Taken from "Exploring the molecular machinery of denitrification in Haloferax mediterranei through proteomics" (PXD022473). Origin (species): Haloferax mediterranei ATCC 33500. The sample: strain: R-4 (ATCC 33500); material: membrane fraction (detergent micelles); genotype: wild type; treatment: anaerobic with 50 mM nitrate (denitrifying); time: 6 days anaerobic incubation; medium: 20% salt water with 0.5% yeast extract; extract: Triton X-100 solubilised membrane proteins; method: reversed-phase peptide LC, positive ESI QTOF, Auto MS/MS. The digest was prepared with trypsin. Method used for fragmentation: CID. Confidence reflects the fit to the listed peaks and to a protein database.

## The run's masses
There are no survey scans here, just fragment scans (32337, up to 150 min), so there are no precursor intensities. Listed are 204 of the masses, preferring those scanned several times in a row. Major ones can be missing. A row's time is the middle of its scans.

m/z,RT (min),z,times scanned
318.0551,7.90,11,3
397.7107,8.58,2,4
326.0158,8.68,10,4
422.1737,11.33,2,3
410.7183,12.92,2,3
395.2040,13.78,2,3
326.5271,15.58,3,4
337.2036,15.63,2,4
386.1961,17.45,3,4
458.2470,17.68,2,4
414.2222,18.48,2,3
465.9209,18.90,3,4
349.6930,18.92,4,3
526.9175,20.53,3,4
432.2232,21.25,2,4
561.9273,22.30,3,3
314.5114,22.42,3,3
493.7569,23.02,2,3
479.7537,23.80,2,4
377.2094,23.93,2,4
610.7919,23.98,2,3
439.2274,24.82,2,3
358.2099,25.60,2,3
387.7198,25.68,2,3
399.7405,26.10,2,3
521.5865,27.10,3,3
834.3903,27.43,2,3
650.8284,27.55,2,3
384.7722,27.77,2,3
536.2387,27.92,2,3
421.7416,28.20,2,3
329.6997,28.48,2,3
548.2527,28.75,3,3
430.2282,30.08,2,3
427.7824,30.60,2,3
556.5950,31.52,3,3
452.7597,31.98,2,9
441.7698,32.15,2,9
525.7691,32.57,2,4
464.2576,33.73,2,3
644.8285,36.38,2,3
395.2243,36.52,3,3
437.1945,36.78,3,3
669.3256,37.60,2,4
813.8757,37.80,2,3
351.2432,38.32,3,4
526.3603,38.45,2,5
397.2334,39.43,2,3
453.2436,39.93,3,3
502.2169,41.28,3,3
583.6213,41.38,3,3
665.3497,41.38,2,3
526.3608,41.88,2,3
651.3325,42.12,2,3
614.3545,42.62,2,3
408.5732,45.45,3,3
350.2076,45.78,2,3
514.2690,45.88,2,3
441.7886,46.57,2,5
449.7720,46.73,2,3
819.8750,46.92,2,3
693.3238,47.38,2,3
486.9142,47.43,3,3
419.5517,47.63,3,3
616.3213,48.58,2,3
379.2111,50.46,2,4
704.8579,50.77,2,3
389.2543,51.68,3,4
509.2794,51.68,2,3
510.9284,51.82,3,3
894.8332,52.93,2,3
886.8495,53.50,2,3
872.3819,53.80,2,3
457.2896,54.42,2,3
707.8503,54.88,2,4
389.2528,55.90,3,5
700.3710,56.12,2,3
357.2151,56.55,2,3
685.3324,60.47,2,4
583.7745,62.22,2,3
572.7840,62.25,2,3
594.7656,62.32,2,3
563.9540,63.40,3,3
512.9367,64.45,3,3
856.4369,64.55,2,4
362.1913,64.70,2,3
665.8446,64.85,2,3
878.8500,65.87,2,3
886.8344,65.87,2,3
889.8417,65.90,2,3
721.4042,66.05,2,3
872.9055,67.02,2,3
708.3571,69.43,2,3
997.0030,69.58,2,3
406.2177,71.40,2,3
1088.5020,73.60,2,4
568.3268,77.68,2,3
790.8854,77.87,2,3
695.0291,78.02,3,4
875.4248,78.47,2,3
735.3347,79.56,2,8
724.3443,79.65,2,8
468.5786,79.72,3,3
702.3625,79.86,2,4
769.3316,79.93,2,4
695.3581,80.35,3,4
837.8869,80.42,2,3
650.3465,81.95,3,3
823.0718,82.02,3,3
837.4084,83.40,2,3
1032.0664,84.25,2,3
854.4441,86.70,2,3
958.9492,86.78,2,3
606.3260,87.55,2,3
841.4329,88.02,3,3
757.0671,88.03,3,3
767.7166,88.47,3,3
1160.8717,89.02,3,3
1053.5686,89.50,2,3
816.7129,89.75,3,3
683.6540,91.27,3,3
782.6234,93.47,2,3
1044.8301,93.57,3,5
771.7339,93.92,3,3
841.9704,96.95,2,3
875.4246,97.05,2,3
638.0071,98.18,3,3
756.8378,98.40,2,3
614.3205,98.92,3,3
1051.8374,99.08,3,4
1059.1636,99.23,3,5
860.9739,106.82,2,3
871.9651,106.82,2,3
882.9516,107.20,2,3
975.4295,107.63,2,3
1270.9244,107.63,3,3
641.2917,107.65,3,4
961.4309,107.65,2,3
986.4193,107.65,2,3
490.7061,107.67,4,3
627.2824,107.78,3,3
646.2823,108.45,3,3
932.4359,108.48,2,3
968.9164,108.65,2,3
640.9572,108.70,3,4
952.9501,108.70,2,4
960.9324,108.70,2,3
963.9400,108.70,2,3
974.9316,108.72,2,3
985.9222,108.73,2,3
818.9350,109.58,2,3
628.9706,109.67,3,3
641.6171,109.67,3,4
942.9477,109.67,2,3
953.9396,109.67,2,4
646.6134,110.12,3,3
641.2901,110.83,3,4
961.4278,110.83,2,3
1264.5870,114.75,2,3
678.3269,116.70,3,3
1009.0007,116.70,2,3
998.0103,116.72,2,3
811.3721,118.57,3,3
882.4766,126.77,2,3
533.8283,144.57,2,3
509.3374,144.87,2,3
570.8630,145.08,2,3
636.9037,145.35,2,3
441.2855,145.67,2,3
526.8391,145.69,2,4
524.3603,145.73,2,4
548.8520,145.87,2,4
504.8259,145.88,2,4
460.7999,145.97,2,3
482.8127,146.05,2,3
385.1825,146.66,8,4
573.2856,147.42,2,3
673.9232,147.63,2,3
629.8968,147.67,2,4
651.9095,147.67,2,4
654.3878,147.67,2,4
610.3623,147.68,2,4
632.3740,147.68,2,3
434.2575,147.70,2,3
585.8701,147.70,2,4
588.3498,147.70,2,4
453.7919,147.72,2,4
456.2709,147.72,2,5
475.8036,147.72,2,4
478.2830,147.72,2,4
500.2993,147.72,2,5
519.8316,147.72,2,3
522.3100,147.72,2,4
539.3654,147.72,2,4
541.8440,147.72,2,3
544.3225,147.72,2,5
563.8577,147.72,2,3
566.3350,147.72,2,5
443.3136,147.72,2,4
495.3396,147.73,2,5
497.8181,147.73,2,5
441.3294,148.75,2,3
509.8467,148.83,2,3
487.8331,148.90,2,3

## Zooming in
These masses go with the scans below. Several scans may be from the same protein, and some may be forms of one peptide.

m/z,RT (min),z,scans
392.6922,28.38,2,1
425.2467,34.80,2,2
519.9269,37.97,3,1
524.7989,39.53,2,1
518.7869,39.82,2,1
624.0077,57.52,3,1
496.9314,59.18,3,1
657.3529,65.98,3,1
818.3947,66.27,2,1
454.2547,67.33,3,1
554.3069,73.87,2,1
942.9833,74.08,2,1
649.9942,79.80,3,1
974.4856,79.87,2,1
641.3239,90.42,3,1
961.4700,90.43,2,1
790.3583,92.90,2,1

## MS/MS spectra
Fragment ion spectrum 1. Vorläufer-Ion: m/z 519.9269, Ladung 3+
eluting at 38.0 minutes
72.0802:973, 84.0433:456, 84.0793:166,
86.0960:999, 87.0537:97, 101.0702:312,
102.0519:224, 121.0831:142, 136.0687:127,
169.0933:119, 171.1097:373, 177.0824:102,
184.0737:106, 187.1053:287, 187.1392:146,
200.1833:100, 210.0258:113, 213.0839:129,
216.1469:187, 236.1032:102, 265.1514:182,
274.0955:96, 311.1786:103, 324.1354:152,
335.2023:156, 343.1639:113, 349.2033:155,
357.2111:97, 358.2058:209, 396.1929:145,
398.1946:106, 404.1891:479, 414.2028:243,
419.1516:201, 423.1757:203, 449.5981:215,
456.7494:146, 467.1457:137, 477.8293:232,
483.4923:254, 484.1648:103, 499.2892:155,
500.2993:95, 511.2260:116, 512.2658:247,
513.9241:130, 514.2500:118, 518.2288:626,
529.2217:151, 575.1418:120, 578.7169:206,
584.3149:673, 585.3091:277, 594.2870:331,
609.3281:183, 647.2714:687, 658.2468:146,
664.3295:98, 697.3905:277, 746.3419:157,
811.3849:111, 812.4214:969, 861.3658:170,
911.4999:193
Labelled peaks: y3 +NDR at 404.1891; y4 +N at 518.2288; y5 +E at 647.2714; y5(2+) at 324.1354; y6 +V at 746.3419; y7 +D at 861.3658; b3 +RQE at 414.2028; b5 +LG at 584.3149; b6 +L at 697.3905; b6(2+) at 349.2033; b7 +D at 812.4214; b8 +V at 911.4999; b3-H2O at 396.1929; b9-NH3(2+) at 512.2658; precursor-H2O(3+) at 513.9241; precursor-NH3(3+) at 514.2500; imm V at 72.0802; imm E-H2O at 84.0433; imm L/I at 86.0960; imm N at 87.0537; imm Q at 101.0702
Sequence: RQELGLDVENNDR 99%
From: Lipoprotein (HFX_1189, I3R3U2)

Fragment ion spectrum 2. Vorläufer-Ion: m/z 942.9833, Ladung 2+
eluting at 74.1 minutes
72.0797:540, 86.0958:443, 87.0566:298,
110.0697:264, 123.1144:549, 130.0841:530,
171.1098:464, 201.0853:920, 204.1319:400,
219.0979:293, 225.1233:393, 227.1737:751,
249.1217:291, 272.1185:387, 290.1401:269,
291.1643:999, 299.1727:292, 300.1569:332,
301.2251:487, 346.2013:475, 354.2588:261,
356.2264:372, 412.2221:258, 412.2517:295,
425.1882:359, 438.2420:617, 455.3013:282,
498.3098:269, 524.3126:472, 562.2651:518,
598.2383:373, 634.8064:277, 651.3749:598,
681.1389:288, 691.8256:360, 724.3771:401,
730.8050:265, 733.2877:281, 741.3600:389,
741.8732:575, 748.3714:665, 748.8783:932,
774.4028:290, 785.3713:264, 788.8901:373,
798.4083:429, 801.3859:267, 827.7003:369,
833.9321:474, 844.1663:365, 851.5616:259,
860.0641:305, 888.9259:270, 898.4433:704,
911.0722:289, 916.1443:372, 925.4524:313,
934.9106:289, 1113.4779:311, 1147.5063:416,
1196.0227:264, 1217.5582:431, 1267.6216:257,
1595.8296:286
Labelled peaks: y2 +GK at 204.1319; y3 +S at 291.1643; y4 +F at 438.2420; y11 at 1217.5582; y14(2+) +K[+43.0058]NV at 801.3859; b4 at 455.3013; b13(2+) at 724.3771; y1-NH3 at 130.0841; b6-NH3 at 651.3749; b14-H2O(2+) at 788.8901; imm V at 72.0797; imm L/I at 86.0958
Sequence: LAVK[+43.0058]NVTSDEYLAFSGK 30% or LLANPTIHDYEVEVAEA at M+1 10%
Another sequence also explains some of the peaks.
From: DUF4352 domain-containing protein (HFX_0588, I3R253), if the peptide is right

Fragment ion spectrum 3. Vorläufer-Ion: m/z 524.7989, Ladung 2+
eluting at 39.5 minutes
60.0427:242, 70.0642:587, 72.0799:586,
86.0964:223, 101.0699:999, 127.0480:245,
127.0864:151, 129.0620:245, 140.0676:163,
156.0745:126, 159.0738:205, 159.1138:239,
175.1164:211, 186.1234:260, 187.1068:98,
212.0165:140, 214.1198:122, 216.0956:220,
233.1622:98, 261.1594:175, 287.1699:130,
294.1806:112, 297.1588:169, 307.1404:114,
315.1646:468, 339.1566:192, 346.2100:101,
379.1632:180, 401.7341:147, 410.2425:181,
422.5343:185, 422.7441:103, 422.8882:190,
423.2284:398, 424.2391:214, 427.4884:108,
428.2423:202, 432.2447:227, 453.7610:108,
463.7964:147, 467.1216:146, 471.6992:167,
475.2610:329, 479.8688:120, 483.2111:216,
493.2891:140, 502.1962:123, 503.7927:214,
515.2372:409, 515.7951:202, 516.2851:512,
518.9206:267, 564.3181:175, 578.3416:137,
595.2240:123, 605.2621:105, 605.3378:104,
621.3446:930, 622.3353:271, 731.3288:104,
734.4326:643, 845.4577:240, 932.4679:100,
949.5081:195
Labelled peaks: y1 +R at 175.1164; y3 +FK[+43.0058] at 493.2891; y4 +A at 564.3181; y5 +G at 621.3446; y6 +I at 734.4326; y8 +SQ at 949.5081; y8(2+) at 475.2610; b2 +VS at 187.1068; b3 +Q at 315.1646; b4 +I at 428.2423; y7-NH3 at 845.4577; y7-NH3(2+) at 423.2284; b3-H2O at 297.1588; b4-H2O at 410.2425; a2 at 159.1138; a3 at 287.1699; precursor-H2O(2+) at 515.7951; precursor-NH3(2+) at 516.2851; internal SQ at 216.0956; imm S at 60.0427; imm V at 72.0799; imm L/I at 86.0964; imm Q at 101.0699
Sequence: VSQIGAFK[+43.0058]R 90%
From: DUF4352 domain-containing protein (HFX_0588, I3R253)

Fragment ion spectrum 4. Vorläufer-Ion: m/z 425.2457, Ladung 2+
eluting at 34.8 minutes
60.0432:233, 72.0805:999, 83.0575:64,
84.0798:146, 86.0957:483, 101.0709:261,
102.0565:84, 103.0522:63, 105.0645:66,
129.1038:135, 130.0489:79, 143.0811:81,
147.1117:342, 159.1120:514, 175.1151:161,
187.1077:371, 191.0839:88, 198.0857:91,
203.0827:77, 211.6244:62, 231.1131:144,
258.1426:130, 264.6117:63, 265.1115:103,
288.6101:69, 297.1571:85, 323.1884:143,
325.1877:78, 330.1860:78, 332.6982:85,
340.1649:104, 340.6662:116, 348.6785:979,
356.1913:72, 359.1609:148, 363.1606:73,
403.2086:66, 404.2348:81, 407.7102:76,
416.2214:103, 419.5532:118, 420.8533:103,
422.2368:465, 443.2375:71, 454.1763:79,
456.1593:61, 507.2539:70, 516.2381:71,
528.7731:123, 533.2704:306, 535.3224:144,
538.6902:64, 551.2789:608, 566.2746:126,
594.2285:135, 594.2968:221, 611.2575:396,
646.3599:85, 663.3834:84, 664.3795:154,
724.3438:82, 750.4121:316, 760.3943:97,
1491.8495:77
Compared with scan 3, this peptide measures about 199.11 Da lighter. Shared peaks include that scan's b2. Moved by the same mass: that scan's y5 to 422.2368 (y4 here), y6 to 535.3224 (y5 here), y8 to 750.4121 (y7 here).
Labelled peaks: y1 +K at 147.1117; y4 +GAF at 422.2368; y4(2+) at 211.6244; y5 +I at 535.3224; y6 +Q at 663.3834; y7 +S at 750.4121; b2 +VS at 187.1077; y6-NH3 at 646.3599; b3-H2O at 297.1571; a2 at 159.1120; imm S at 60.0432; imm V at 72.0805; imm K-NH3 at 84.0798; imm L/I at 86.0957; imm Q at 101.0709
Sequence: VSQIGAFK 99%
From: DUF4352 domain-containing protein (HFX_0588, I3R253)

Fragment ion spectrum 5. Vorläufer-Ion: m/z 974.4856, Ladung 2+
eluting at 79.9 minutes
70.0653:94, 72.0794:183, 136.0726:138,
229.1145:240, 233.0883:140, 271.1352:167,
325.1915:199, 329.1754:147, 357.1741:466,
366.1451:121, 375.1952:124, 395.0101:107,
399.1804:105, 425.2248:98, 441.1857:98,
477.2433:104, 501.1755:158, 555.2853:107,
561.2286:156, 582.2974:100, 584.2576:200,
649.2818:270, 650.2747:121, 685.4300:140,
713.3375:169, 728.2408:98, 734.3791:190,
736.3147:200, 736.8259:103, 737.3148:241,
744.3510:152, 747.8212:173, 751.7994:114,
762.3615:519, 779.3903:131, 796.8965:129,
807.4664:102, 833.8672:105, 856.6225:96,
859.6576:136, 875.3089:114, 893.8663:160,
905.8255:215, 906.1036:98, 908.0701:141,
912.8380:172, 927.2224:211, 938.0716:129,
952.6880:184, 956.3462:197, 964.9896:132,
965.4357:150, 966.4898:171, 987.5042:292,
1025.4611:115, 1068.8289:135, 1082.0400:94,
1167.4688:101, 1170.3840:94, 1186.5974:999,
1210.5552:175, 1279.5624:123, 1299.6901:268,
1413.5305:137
Labelled peaks: y10 at 1186.5974; y11 +I at 1299.6901; b4 at 357.1741; b6 +YE at 649.2818; b7 +I at 762.3615; b7-H2O at 744.3510; imm P at 70.0653; imm Y at 136.0726
Sequence: GDLAYEIPEDASDLK[+43.0058]LR 40%
From: DUF4352 domain-containing protein (HFX_0588, I3R253), if the peptide is right

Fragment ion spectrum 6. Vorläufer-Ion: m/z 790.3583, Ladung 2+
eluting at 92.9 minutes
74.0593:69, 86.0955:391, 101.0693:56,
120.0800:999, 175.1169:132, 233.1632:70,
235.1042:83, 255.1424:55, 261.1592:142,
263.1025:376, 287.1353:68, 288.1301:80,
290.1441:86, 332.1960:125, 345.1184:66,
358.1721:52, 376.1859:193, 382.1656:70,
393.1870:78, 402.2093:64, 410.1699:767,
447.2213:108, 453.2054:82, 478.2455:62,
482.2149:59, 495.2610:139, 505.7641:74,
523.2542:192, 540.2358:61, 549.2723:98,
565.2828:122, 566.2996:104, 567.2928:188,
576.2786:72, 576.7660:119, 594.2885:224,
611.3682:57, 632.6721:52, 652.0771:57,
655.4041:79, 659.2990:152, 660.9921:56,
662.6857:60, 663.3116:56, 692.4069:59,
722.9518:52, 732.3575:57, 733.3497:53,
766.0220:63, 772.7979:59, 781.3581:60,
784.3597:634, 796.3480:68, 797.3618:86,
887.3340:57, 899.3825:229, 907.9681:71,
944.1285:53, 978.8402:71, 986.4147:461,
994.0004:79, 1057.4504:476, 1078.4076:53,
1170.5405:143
Labelled peaks: y1 +R at 175.1169; y2 +D at 290.1441; y3 +Y at 453.2054; y4 +S at 540.2358; y6 +PF at 784.3597; y7 +D at 899.3825; y8 +S at 986.4147; y9 +A at 1057.4504; y10 +L at 1170.5405; y11(2+) +F at 659.2990; b2 +FD at 263.1025; b3 +F at 410.1699; b4 +L at 523.2542; b5 +A at 594.2885; b7 +SD at 796.3480; y10-H2O(2+) at 576.7660; b5-H2O at 576.2786; b6-H2O at 663.3116; a2 at 235.1042; precursor-H2O(2+) at 781.3581; internal FL-CO at 233.1632; internal FL at 261.1592; internal FLA at 332.1960; internal DFL at 376.1859; internal DFLA at 447.2213; imm L/I at 86.0955; imm F at 120.0800
Sequence: FDFLASDPFSYDR 99%
From: DUF4352 domain-containing protein (HFX_0588, I3R253)

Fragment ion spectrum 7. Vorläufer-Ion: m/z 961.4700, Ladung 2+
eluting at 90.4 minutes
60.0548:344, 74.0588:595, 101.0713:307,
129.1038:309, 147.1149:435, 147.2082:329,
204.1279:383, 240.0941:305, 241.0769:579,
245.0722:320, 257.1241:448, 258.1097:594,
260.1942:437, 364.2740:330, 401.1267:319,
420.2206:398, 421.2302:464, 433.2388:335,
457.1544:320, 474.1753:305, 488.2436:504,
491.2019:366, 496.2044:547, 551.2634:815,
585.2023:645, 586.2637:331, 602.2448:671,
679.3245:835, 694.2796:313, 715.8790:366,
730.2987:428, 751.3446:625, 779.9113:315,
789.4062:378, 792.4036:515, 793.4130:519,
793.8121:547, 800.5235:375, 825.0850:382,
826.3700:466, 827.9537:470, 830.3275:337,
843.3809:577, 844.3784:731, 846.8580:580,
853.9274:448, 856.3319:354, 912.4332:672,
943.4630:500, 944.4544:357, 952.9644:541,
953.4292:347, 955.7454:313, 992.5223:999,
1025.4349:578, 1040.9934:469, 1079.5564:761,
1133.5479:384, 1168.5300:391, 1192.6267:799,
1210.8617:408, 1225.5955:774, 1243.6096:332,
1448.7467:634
Labelled peaks: y1 +K at 147.1149; y2 +L at 260.1942; y3 +C[+57.0215] at 420.2206; y4 +M at 551.2634; y5 +Q at 679.3245; y6 +L at 792.4036; y8 +SL at 992.5223; y9 +S at 1079.5564; y10 +L at 1192.6267; y12 +QQ at 1448.7467; b4 at 474.1753; b5 +Q at 602.2448; b6 +Q at 730.2987; b7 +L at 843.3809; b11 at 1243.6096; y8-NH3(2+) at 488.2436; y12-H2O(2+) at 715.8790; y13-H2O(2+) at 779.9113; b4-NH3 at 457.1544; b5-NH3 at 585.2023; b7-NH3 at 826.3700; b11-H2O at 1225.5955; a1 at 74.0588; precursor-NH3(2+) at 952.9644; internal QQ at 257.1241; imm Q at 101.0713; y6+i at 793.4130
Sequence: TDEQQQLSSLLQMC[+57.0215]LK 99%
From: DUF4352 domain-containing protein (HFX_0588, I3R253)

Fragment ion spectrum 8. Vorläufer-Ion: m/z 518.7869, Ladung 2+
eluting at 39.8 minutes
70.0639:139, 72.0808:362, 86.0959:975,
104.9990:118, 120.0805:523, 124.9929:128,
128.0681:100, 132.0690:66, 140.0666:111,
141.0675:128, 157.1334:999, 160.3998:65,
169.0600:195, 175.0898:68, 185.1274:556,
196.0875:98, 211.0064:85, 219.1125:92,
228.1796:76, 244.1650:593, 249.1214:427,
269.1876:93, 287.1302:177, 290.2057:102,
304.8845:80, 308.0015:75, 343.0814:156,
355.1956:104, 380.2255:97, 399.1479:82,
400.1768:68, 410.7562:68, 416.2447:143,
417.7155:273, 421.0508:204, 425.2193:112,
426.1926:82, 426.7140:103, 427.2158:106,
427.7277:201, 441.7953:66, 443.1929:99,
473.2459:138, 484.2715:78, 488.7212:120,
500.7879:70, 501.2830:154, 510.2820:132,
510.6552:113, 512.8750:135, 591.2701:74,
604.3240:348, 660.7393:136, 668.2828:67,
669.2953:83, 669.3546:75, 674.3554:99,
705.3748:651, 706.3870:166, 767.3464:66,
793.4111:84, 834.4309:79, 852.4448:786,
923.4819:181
Labelled peaks: y2 +PK at 244.1650; y4 +AT at 416.2447; y6 +ST at 604.3240; y7 +T at 705.3748; y8 +F at 852.4448; y9 +A at 923.4819; b2 +LA at 185.1274; b8 at 793.4111; y8-H2O at 834.4309; y8-H2O(2+) at 417.7155; b7-H2O at 674.3554; a2 at 157.1334; internal AF at 219.1125; internal FT at 249.1214; imm P at 70.0639; imm L/I at 86.0959; imm F at 120.0805
Sequence: LAFTSTATPK 99%
From: Lipoprotein (HFX_1189, I3R3U2)

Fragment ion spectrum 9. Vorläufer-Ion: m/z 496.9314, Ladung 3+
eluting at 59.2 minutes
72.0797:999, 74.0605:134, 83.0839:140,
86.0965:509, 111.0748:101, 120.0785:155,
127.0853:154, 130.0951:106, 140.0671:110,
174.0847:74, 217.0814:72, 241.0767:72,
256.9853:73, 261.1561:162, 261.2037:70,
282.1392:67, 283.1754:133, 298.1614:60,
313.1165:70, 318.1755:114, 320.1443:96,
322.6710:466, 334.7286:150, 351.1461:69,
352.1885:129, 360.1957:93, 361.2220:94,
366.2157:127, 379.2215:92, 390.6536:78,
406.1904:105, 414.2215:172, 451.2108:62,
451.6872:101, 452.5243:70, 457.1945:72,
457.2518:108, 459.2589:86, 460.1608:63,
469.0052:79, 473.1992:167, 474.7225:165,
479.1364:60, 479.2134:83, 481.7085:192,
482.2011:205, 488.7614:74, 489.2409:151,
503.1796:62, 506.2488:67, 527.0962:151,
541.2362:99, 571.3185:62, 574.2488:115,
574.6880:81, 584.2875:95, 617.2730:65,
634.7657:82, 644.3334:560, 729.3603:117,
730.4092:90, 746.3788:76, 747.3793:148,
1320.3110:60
Labelled peaks: y3 +VSR at 361.2220; y6 +PGE at 644.3334; y6(2+) at 322.6710; b7 at 746.3788; b7-NH3 at 729.3603; imm V at 72.0797; imm T at 74.0605; imm L/I at 86.0965; imm F at 120.0785
Sequence: QFTAGQLVPGEVSR 60%
From: DUF4352 domain-containing protein (HFX_0588, I3R253), if the peptide is right

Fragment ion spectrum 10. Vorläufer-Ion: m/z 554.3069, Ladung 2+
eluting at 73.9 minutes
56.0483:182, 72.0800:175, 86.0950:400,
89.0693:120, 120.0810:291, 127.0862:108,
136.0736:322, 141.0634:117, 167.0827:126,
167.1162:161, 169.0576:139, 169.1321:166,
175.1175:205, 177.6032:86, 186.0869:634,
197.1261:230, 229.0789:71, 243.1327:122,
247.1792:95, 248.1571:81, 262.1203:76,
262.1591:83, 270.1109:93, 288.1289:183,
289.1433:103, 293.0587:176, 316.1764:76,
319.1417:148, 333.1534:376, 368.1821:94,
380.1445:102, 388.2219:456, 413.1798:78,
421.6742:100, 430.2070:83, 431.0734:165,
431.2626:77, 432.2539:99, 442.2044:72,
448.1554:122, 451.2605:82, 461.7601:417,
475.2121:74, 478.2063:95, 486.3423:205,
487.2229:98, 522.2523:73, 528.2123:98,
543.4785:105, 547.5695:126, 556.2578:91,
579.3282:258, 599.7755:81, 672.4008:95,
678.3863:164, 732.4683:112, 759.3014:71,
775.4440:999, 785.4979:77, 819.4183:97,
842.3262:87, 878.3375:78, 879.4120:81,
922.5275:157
Labelled peaks: y1 +R at 175.1175; y4 +GSI at 432.2539; y5 +F at 579.3282; y6 +V at 678.3863; y7 +P at 775.4440; y7(2+) at 388.2219; y8 +F at 922.5275; y8(2+) at 461.7601; b2 +AN at 186.0869; b3 +F at 333.1534; b4 +P at 430.2070; b2-NH3 at 169.0576; b4-NH3 at 413.1798; internal PV-CO at 169.1321; internal PV at 197.1261; internal NF at 262.1203; imm V at 72.0800; imm L/I at 86.0950; imm F at 120.0810
Sequence: ANFPVFGSIR 90%
From: Lipoprotein (HFX_1189, I3R3U2)

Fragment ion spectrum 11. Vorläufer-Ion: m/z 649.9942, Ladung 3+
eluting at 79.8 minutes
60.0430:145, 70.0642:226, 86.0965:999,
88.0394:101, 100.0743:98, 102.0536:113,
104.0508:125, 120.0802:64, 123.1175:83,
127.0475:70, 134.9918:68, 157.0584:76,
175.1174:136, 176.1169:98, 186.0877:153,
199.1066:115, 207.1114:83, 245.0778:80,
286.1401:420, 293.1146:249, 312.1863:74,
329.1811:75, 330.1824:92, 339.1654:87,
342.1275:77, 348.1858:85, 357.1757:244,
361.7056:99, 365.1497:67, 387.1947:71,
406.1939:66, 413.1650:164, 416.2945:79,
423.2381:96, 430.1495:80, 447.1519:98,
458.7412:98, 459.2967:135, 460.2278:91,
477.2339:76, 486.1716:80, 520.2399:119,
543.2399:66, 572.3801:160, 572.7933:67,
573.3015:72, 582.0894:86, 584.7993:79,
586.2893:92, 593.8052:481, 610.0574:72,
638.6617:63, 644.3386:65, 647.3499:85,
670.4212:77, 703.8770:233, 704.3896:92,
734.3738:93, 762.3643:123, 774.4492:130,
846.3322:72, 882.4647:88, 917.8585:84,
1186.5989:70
Labelled peaks: y1 +R at 175.1174; y3 +K[+43.0058]L at 459.2967; y4 +L at 572.3801; y6 +SD at 774.4492; y7(2+) +A at 423.2381; y10 +PED at 1186.5989; y10(2+) at 593.8052; b3 +GDL at 286.1401; b4 +A at 357.1757; b5 +Y at 520.2399; b7 +EI at 762.3643; y10-H2O(2+) at 584.7993; b4-H2O at 339.1654; a4 at 329.1811; a7 at 734.3738; internal ED at 245.0778; internal YE at 293.1146; internal PED at 342.1275; internal YEI at 406.1939; internal PEDA at 413.1650; internal LAYE at 477.2339; imm S at 60.0430; imm P at 70.0642; imm L/I at 86.0965; imm D at 88.0394; imm E at 102.0536
Sequence: GDLAYEIPEDASDLK[+43.0058]LR 90%
From: DUF4352 domain-containing protein (HFX_0588, I3R253)

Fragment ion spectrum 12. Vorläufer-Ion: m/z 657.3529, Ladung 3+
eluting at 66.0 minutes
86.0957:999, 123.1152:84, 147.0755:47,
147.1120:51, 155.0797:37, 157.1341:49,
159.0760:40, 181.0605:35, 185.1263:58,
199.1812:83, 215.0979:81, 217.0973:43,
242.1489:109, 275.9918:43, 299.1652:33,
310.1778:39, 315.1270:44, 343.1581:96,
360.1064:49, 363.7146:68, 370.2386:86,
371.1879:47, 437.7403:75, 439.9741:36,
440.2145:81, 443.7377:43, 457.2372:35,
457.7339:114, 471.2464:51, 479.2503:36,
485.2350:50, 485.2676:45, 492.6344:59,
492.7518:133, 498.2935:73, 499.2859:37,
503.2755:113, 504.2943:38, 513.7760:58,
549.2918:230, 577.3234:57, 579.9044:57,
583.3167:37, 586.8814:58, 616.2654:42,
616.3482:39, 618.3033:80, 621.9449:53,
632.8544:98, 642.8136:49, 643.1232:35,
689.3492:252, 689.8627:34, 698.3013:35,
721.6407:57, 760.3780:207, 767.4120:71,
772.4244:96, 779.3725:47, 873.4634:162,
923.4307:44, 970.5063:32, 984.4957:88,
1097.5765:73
Labelled peaks: y1 +K at 147.1120; y5 at 503.2755; y6 +D at 618.3033; y7 +A at 689.3492; y8 +A at 760.3780; y9 +L at 873.4634; b2 +IQ at 242.1489; b3 +K at 370.2386; b8(2+) at 457.2372; b9 +A at 984.4957; b9(2+) at 492.7518; b10 +L at 1097.5765; b10(2+) at 549.2918; y5-H2O at 485.2676; internal AL-CO at 157.1341; internal AL at 185.1263; internal AADG at 315.1270; internal ADGV at 343.1581; internal DAAL at 371.1879; imm L/I at 86.0957
Sequence: IQKLDEDAALLAADGVAEK 99%
From: Large ribosomal subunit protein uL15 (rplO, I3R7N7)

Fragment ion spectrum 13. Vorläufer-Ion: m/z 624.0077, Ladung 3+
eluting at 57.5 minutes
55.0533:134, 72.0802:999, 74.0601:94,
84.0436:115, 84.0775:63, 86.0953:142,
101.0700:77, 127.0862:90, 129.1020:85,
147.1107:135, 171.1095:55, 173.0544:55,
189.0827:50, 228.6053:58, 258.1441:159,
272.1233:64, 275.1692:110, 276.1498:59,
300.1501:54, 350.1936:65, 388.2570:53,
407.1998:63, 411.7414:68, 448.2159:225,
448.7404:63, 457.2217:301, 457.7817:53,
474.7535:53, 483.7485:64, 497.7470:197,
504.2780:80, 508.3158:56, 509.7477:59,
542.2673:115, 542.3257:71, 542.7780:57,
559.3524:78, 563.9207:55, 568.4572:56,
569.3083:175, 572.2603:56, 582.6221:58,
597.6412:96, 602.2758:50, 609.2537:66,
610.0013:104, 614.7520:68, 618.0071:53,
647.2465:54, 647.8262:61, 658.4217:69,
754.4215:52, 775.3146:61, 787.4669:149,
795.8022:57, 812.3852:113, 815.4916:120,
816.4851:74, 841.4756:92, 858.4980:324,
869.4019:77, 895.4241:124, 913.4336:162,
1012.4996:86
Labelled peaks: y1 +K at 147.1107; y1(2+) at 74.0601; y2 +Q at 275.1692; y3 +I at 388.2570; y4 +K[+43.0058] at 559.3524; y5 +V at 658.4217; y6 +E at 787.4669; y7 +A at 858.4980; b5 at 569.3083; b7 +QD at 812.3852; b8 +T at 913.4336; b8(2+) at 457.2217; b9 +V at 1012.4996; b10(2+) +A at 542.2673; y1-H2O at 129.1020; y2-NH3 at 258.1441; y4-NH3 at 542.3257; y7-NH3 at 841.4756; b5-H2O(2+) at 276.1498; b8-H2O at 895.4241; b8-H2O(2+) at 448.2159; b9-H2O(2+) at 497.7470; b12-NH3(2+) at 647.8262; precursor-H2O(3+) at 618.0071; imm V at 72.0802; imm E-H2O at 84.0436; imm L/I at 86.0953; imm Q at 101.0700
Sequence: RPDSLQDTVAEVK[+43.0058]IQK 90%
From: Large ribosomal subunit protein uL15 (rplO, I3R7N7)

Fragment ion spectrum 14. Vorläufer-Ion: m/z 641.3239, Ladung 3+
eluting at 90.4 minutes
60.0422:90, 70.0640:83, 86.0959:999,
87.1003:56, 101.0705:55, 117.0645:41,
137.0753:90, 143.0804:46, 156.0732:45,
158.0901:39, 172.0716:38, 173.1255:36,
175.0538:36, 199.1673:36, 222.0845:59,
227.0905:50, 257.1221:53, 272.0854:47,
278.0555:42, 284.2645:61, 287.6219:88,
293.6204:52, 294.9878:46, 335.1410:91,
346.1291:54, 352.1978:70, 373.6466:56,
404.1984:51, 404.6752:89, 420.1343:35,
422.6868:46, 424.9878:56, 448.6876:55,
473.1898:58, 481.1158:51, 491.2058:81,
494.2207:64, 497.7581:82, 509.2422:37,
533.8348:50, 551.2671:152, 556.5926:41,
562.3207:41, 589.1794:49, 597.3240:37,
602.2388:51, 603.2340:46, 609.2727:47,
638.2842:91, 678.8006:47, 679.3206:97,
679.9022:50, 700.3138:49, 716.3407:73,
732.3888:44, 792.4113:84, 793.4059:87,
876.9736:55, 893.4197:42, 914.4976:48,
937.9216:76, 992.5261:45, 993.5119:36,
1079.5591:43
The same neutral mass as scan 7, at another charge and at about the same time. Shared peaks include that scan's b5, y4, y5, y6, y8 and y9.
Labelled peaks: y4 at 551.2671; y5 +Q at 679.3206; y6 +L at 792.4113; y8 +SL at 992.5261; y9 +S at 1079.5591; b5 at 602.2388; internal QMC[+57.0215] at 420.1343; imm L/I at 86.0959; imm Q at 101.0705; imm L/I+i at 87.1003
Sequence: TDEQQQLSSLLQMC[+57.0215]LK 90%
From: DUF4352 domain-containing protein (HFX_0588, I3R253)

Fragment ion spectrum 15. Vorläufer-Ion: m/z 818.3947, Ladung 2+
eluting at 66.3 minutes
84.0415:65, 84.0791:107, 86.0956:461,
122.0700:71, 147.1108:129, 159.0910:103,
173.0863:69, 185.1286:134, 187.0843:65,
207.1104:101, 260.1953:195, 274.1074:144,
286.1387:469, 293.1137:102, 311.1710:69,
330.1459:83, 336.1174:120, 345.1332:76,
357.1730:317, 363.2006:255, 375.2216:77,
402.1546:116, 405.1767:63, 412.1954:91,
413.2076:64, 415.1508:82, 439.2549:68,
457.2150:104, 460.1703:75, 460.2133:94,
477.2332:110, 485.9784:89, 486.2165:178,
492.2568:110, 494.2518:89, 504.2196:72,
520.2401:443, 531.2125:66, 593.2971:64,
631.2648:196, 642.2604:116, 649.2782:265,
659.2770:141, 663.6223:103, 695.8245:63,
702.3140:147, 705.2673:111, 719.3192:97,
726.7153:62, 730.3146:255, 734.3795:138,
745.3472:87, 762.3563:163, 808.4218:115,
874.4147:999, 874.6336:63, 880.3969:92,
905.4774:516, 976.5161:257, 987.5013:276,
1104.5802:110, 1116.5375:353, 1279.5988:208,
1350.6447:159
Relative to scan 11, the neutral mass is about 312.19 Da lighter. Recurring here: scan 11's b3, b4, b5 and b7. Shifted by that mass: scan 11's y3 to 147.1108 (y1 here), y4 to 260.1953 (y2 here), y10 to 874.4147 (y8 here).
Labelled peaks: y1 +K at 147.1108; y2 +L at 260.1953; y3 +D at 375.2216; y8 at 874.4147; y9 +I at 987.5013; y9(2+) at 494.2518; y10 +E at 1116.5375; y11 +Y at 1279.5988; y12 +A at 1350.6447; b3 +GDL at 286.1387; b4 +A at 357.1730; b5 +Y at 520.2401; b6 +E at 649.2782; b7 +I at 762.3563; b6-H2O at 631.2648; internal LA at 185.1286; internal YE at 293.1137; internal LAYE at 477.2332; imm K-NH3 at 84.0791; imm L/I at 86.0956
Sequence: GDLAYEIPEDASDLK 99%
From: DUF4352 domain-containing protein (HFX_0588, I3R253)
Likely also present: SGEWAQAPGFQLSTR, 2+, precursor 817.90. Ions: b6 at 659.2770; b7 at 730.3146; y7 at 808.4218; y8 at 905.4774; y9 at 976.5161; y10 at 1104.5802

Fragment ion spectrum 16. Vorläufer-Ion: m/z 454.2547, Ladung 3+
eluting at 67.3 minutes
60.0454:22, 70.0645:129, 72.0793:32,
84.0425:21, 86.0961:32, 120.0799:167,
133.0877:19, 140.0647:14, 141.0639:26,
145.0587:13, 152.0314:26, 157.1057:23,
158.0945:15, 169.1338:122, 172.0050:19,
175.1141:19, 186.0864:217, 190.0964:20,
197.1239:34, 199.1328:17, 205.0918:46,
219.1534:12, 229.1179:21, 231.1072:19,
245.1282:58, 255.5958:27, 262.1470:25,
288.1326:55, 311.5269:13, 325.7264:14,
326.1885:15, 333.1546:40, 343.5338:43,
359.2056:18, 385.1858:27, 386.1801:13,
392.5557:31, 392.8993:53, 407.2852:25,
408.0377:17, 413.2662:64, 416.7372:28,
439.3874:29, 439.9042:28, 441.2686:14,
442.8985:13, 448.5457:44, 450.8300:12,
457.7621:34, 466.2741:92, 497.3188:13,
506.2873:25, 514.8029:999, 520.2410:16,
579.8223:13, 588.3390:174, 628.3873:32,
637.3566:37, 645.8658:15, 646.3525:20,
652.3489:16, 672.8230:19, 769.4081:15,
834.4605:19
Against scan 10, the neutral mass is about 253.14 Da heavier. Shared peaks include scan 10's b2 and b3. Moved by the same mass, divided by the ion's charge: that scan's y7(2+) to 514.8029 (y9(2+) here), y8(2+) to 588.3390 (y10(2+) here).
Labelled peaks: y5 at 628.3873; y7(2+) +FG at 416.7372; y8(2+) +V at 466.2741; y9(2+) +P at 514.8029; y10(2+) +F at 588.3390; b2 +AN at 186.0864; b3 +F at 333.1546; y8-NH3(2+) at 457.7621; y9-NH3(2+) at 506.2873; y10-NH3(2+) at 579.8223; a2 at 158.0945; internal GS at 145.0587; internal FP at 245.1282; imm S at 60.0454; imm P at 70.0645; imm V at 72.0793; imm L/I at 86.0961; imm F at 120.0799
Sequence: ANFPVFGSIRPR 90%
From: Lipoprotein (HFX_1189, I3R3U2)

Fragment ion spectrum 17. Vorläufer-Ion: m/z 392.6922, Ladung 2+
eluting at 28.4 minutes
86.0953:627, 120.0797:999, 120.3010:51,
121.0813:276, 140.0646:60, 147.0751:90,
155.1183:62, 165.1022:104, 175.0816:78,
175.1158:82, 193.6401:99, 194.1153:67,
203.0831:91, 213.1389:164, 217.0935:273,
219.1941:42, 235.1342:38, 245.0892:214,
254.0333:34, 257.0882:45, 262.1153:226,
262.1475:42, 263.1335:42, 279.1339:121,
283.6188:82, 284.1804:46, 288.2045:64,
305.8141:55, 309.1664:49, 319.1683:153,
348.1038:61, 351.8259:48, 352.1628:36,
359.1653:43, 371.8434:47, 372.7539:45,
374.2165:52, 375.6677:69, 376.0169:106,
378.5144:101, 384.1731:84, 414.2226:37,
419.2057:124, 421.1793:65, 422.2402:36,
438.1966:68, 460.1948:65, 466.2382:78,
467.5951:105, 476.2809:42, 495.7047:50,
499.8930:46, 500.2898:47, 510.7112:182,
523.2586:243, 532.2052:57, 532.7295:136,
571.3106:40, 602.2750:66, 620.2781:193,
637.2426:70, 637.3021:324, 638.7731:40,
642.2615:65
Labelled peaks: y1 +R at 175.1158; y2 +S at 262.1475; y3 +G at 319.1683; y4 +F at 466.2382; y5 +G at 523.2586; y6 +N at 637.3021; b2 +FN at 262.1153; y6-NH3 at 620.2781; b2-NH3 at 245.0892; precursor-NH3(2+) at 384.1731; imm F at 120.0797; imm F+i at 121.0813
Sequence: FNGFGSR 99%
From: Lipoprotein (HFX_1189, I3R3U2)

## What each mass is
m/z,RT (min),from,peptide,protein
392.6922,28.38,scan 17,FNGFGSR,Lipoprotein (I3R3U2)
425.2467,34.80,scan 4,VSQIGAFK,DUF4352 domain-containing protein (I3R253)
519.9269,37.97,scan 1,RQELGLDVENNDR,Lipoprotein (I3R3U2)
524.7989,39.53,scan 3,VSQIGAFK[+43.0058]R,DUF4352 domain-containing protein (I3R253)
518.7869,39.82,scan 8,LAFTSTATPK,Lipoprotein (I3R3U2)
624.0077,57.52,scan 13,RPDSLQDTVAEVK[+43.0058]IQK,rplO
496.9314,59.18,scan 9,QFTAGQLVPGEVSR (uncertain),"DUF4352 domain-containing protein (I3R253), if the peptide is right"
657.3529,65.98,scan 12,IQKLDEDAALLAADGVAEK,rplO
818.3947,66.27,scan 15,GDLAYEIPEDASDLK,DUF4352 domain-containing protein (I3R253)
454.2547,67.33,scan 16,ANFPVFGSIRPR,Lipoprotein (I3R3U2)
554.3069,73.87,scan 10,ANFPVFGSIR,Lipoprotein (I3R3U2)
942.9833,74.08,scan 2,LAVK[+43.0058]NVTSDEYLAFSGK (only a guess),"DUF4352 domain-containing protein (I3R253), if the peptide is right"
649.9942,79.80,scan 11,GDLAYEIPEDASDLK[+43.0058]LR,DUF4352 domain-containing protein (I3R253)
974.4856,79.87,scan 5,GDLAYEIPEDASDLK[+43.0058]LR (only a guess),"DUF4352 domain-containing protein (I3R253), if the peptide is right"
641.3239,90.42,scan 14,TDEQQQLSSLLQMC[+57.0215]LK,DUF4352 domain-containing protein (I3R253)
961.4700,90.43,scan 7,TDEQQQLSSLLQMC[+57.0215]LK,DUF4352 domain-containing protein (I3R253)
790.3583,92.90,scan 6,FDFLASDPFSYDR,DUF4352 domain-containing protein (I3R253)

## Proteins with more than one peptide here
- Scans 1, 8, 10, 16 and 17: 5 peptides of Lipoprotein (HFX_1189, I3R3U2). These scans cover residues 75-81, 132-141, 163-174 and 240-252 of its 252 residues.
- Scans 3, 4, 6, 7, 11, 14 and 15: 6 peptides of DUF4352 domain-containing protein (HFX_0588, I3R253). These scans cover residues 88-96, 163-192 and 262-277 of its 344 residues. Scans 2, 5 and 9 may belong here too.
- Scans 12 and 13: 2 peptides of Large ribosomal subunit protein uL15 (rplO, I3R7N7). These scans cover residues 54-85 of its 168 residues.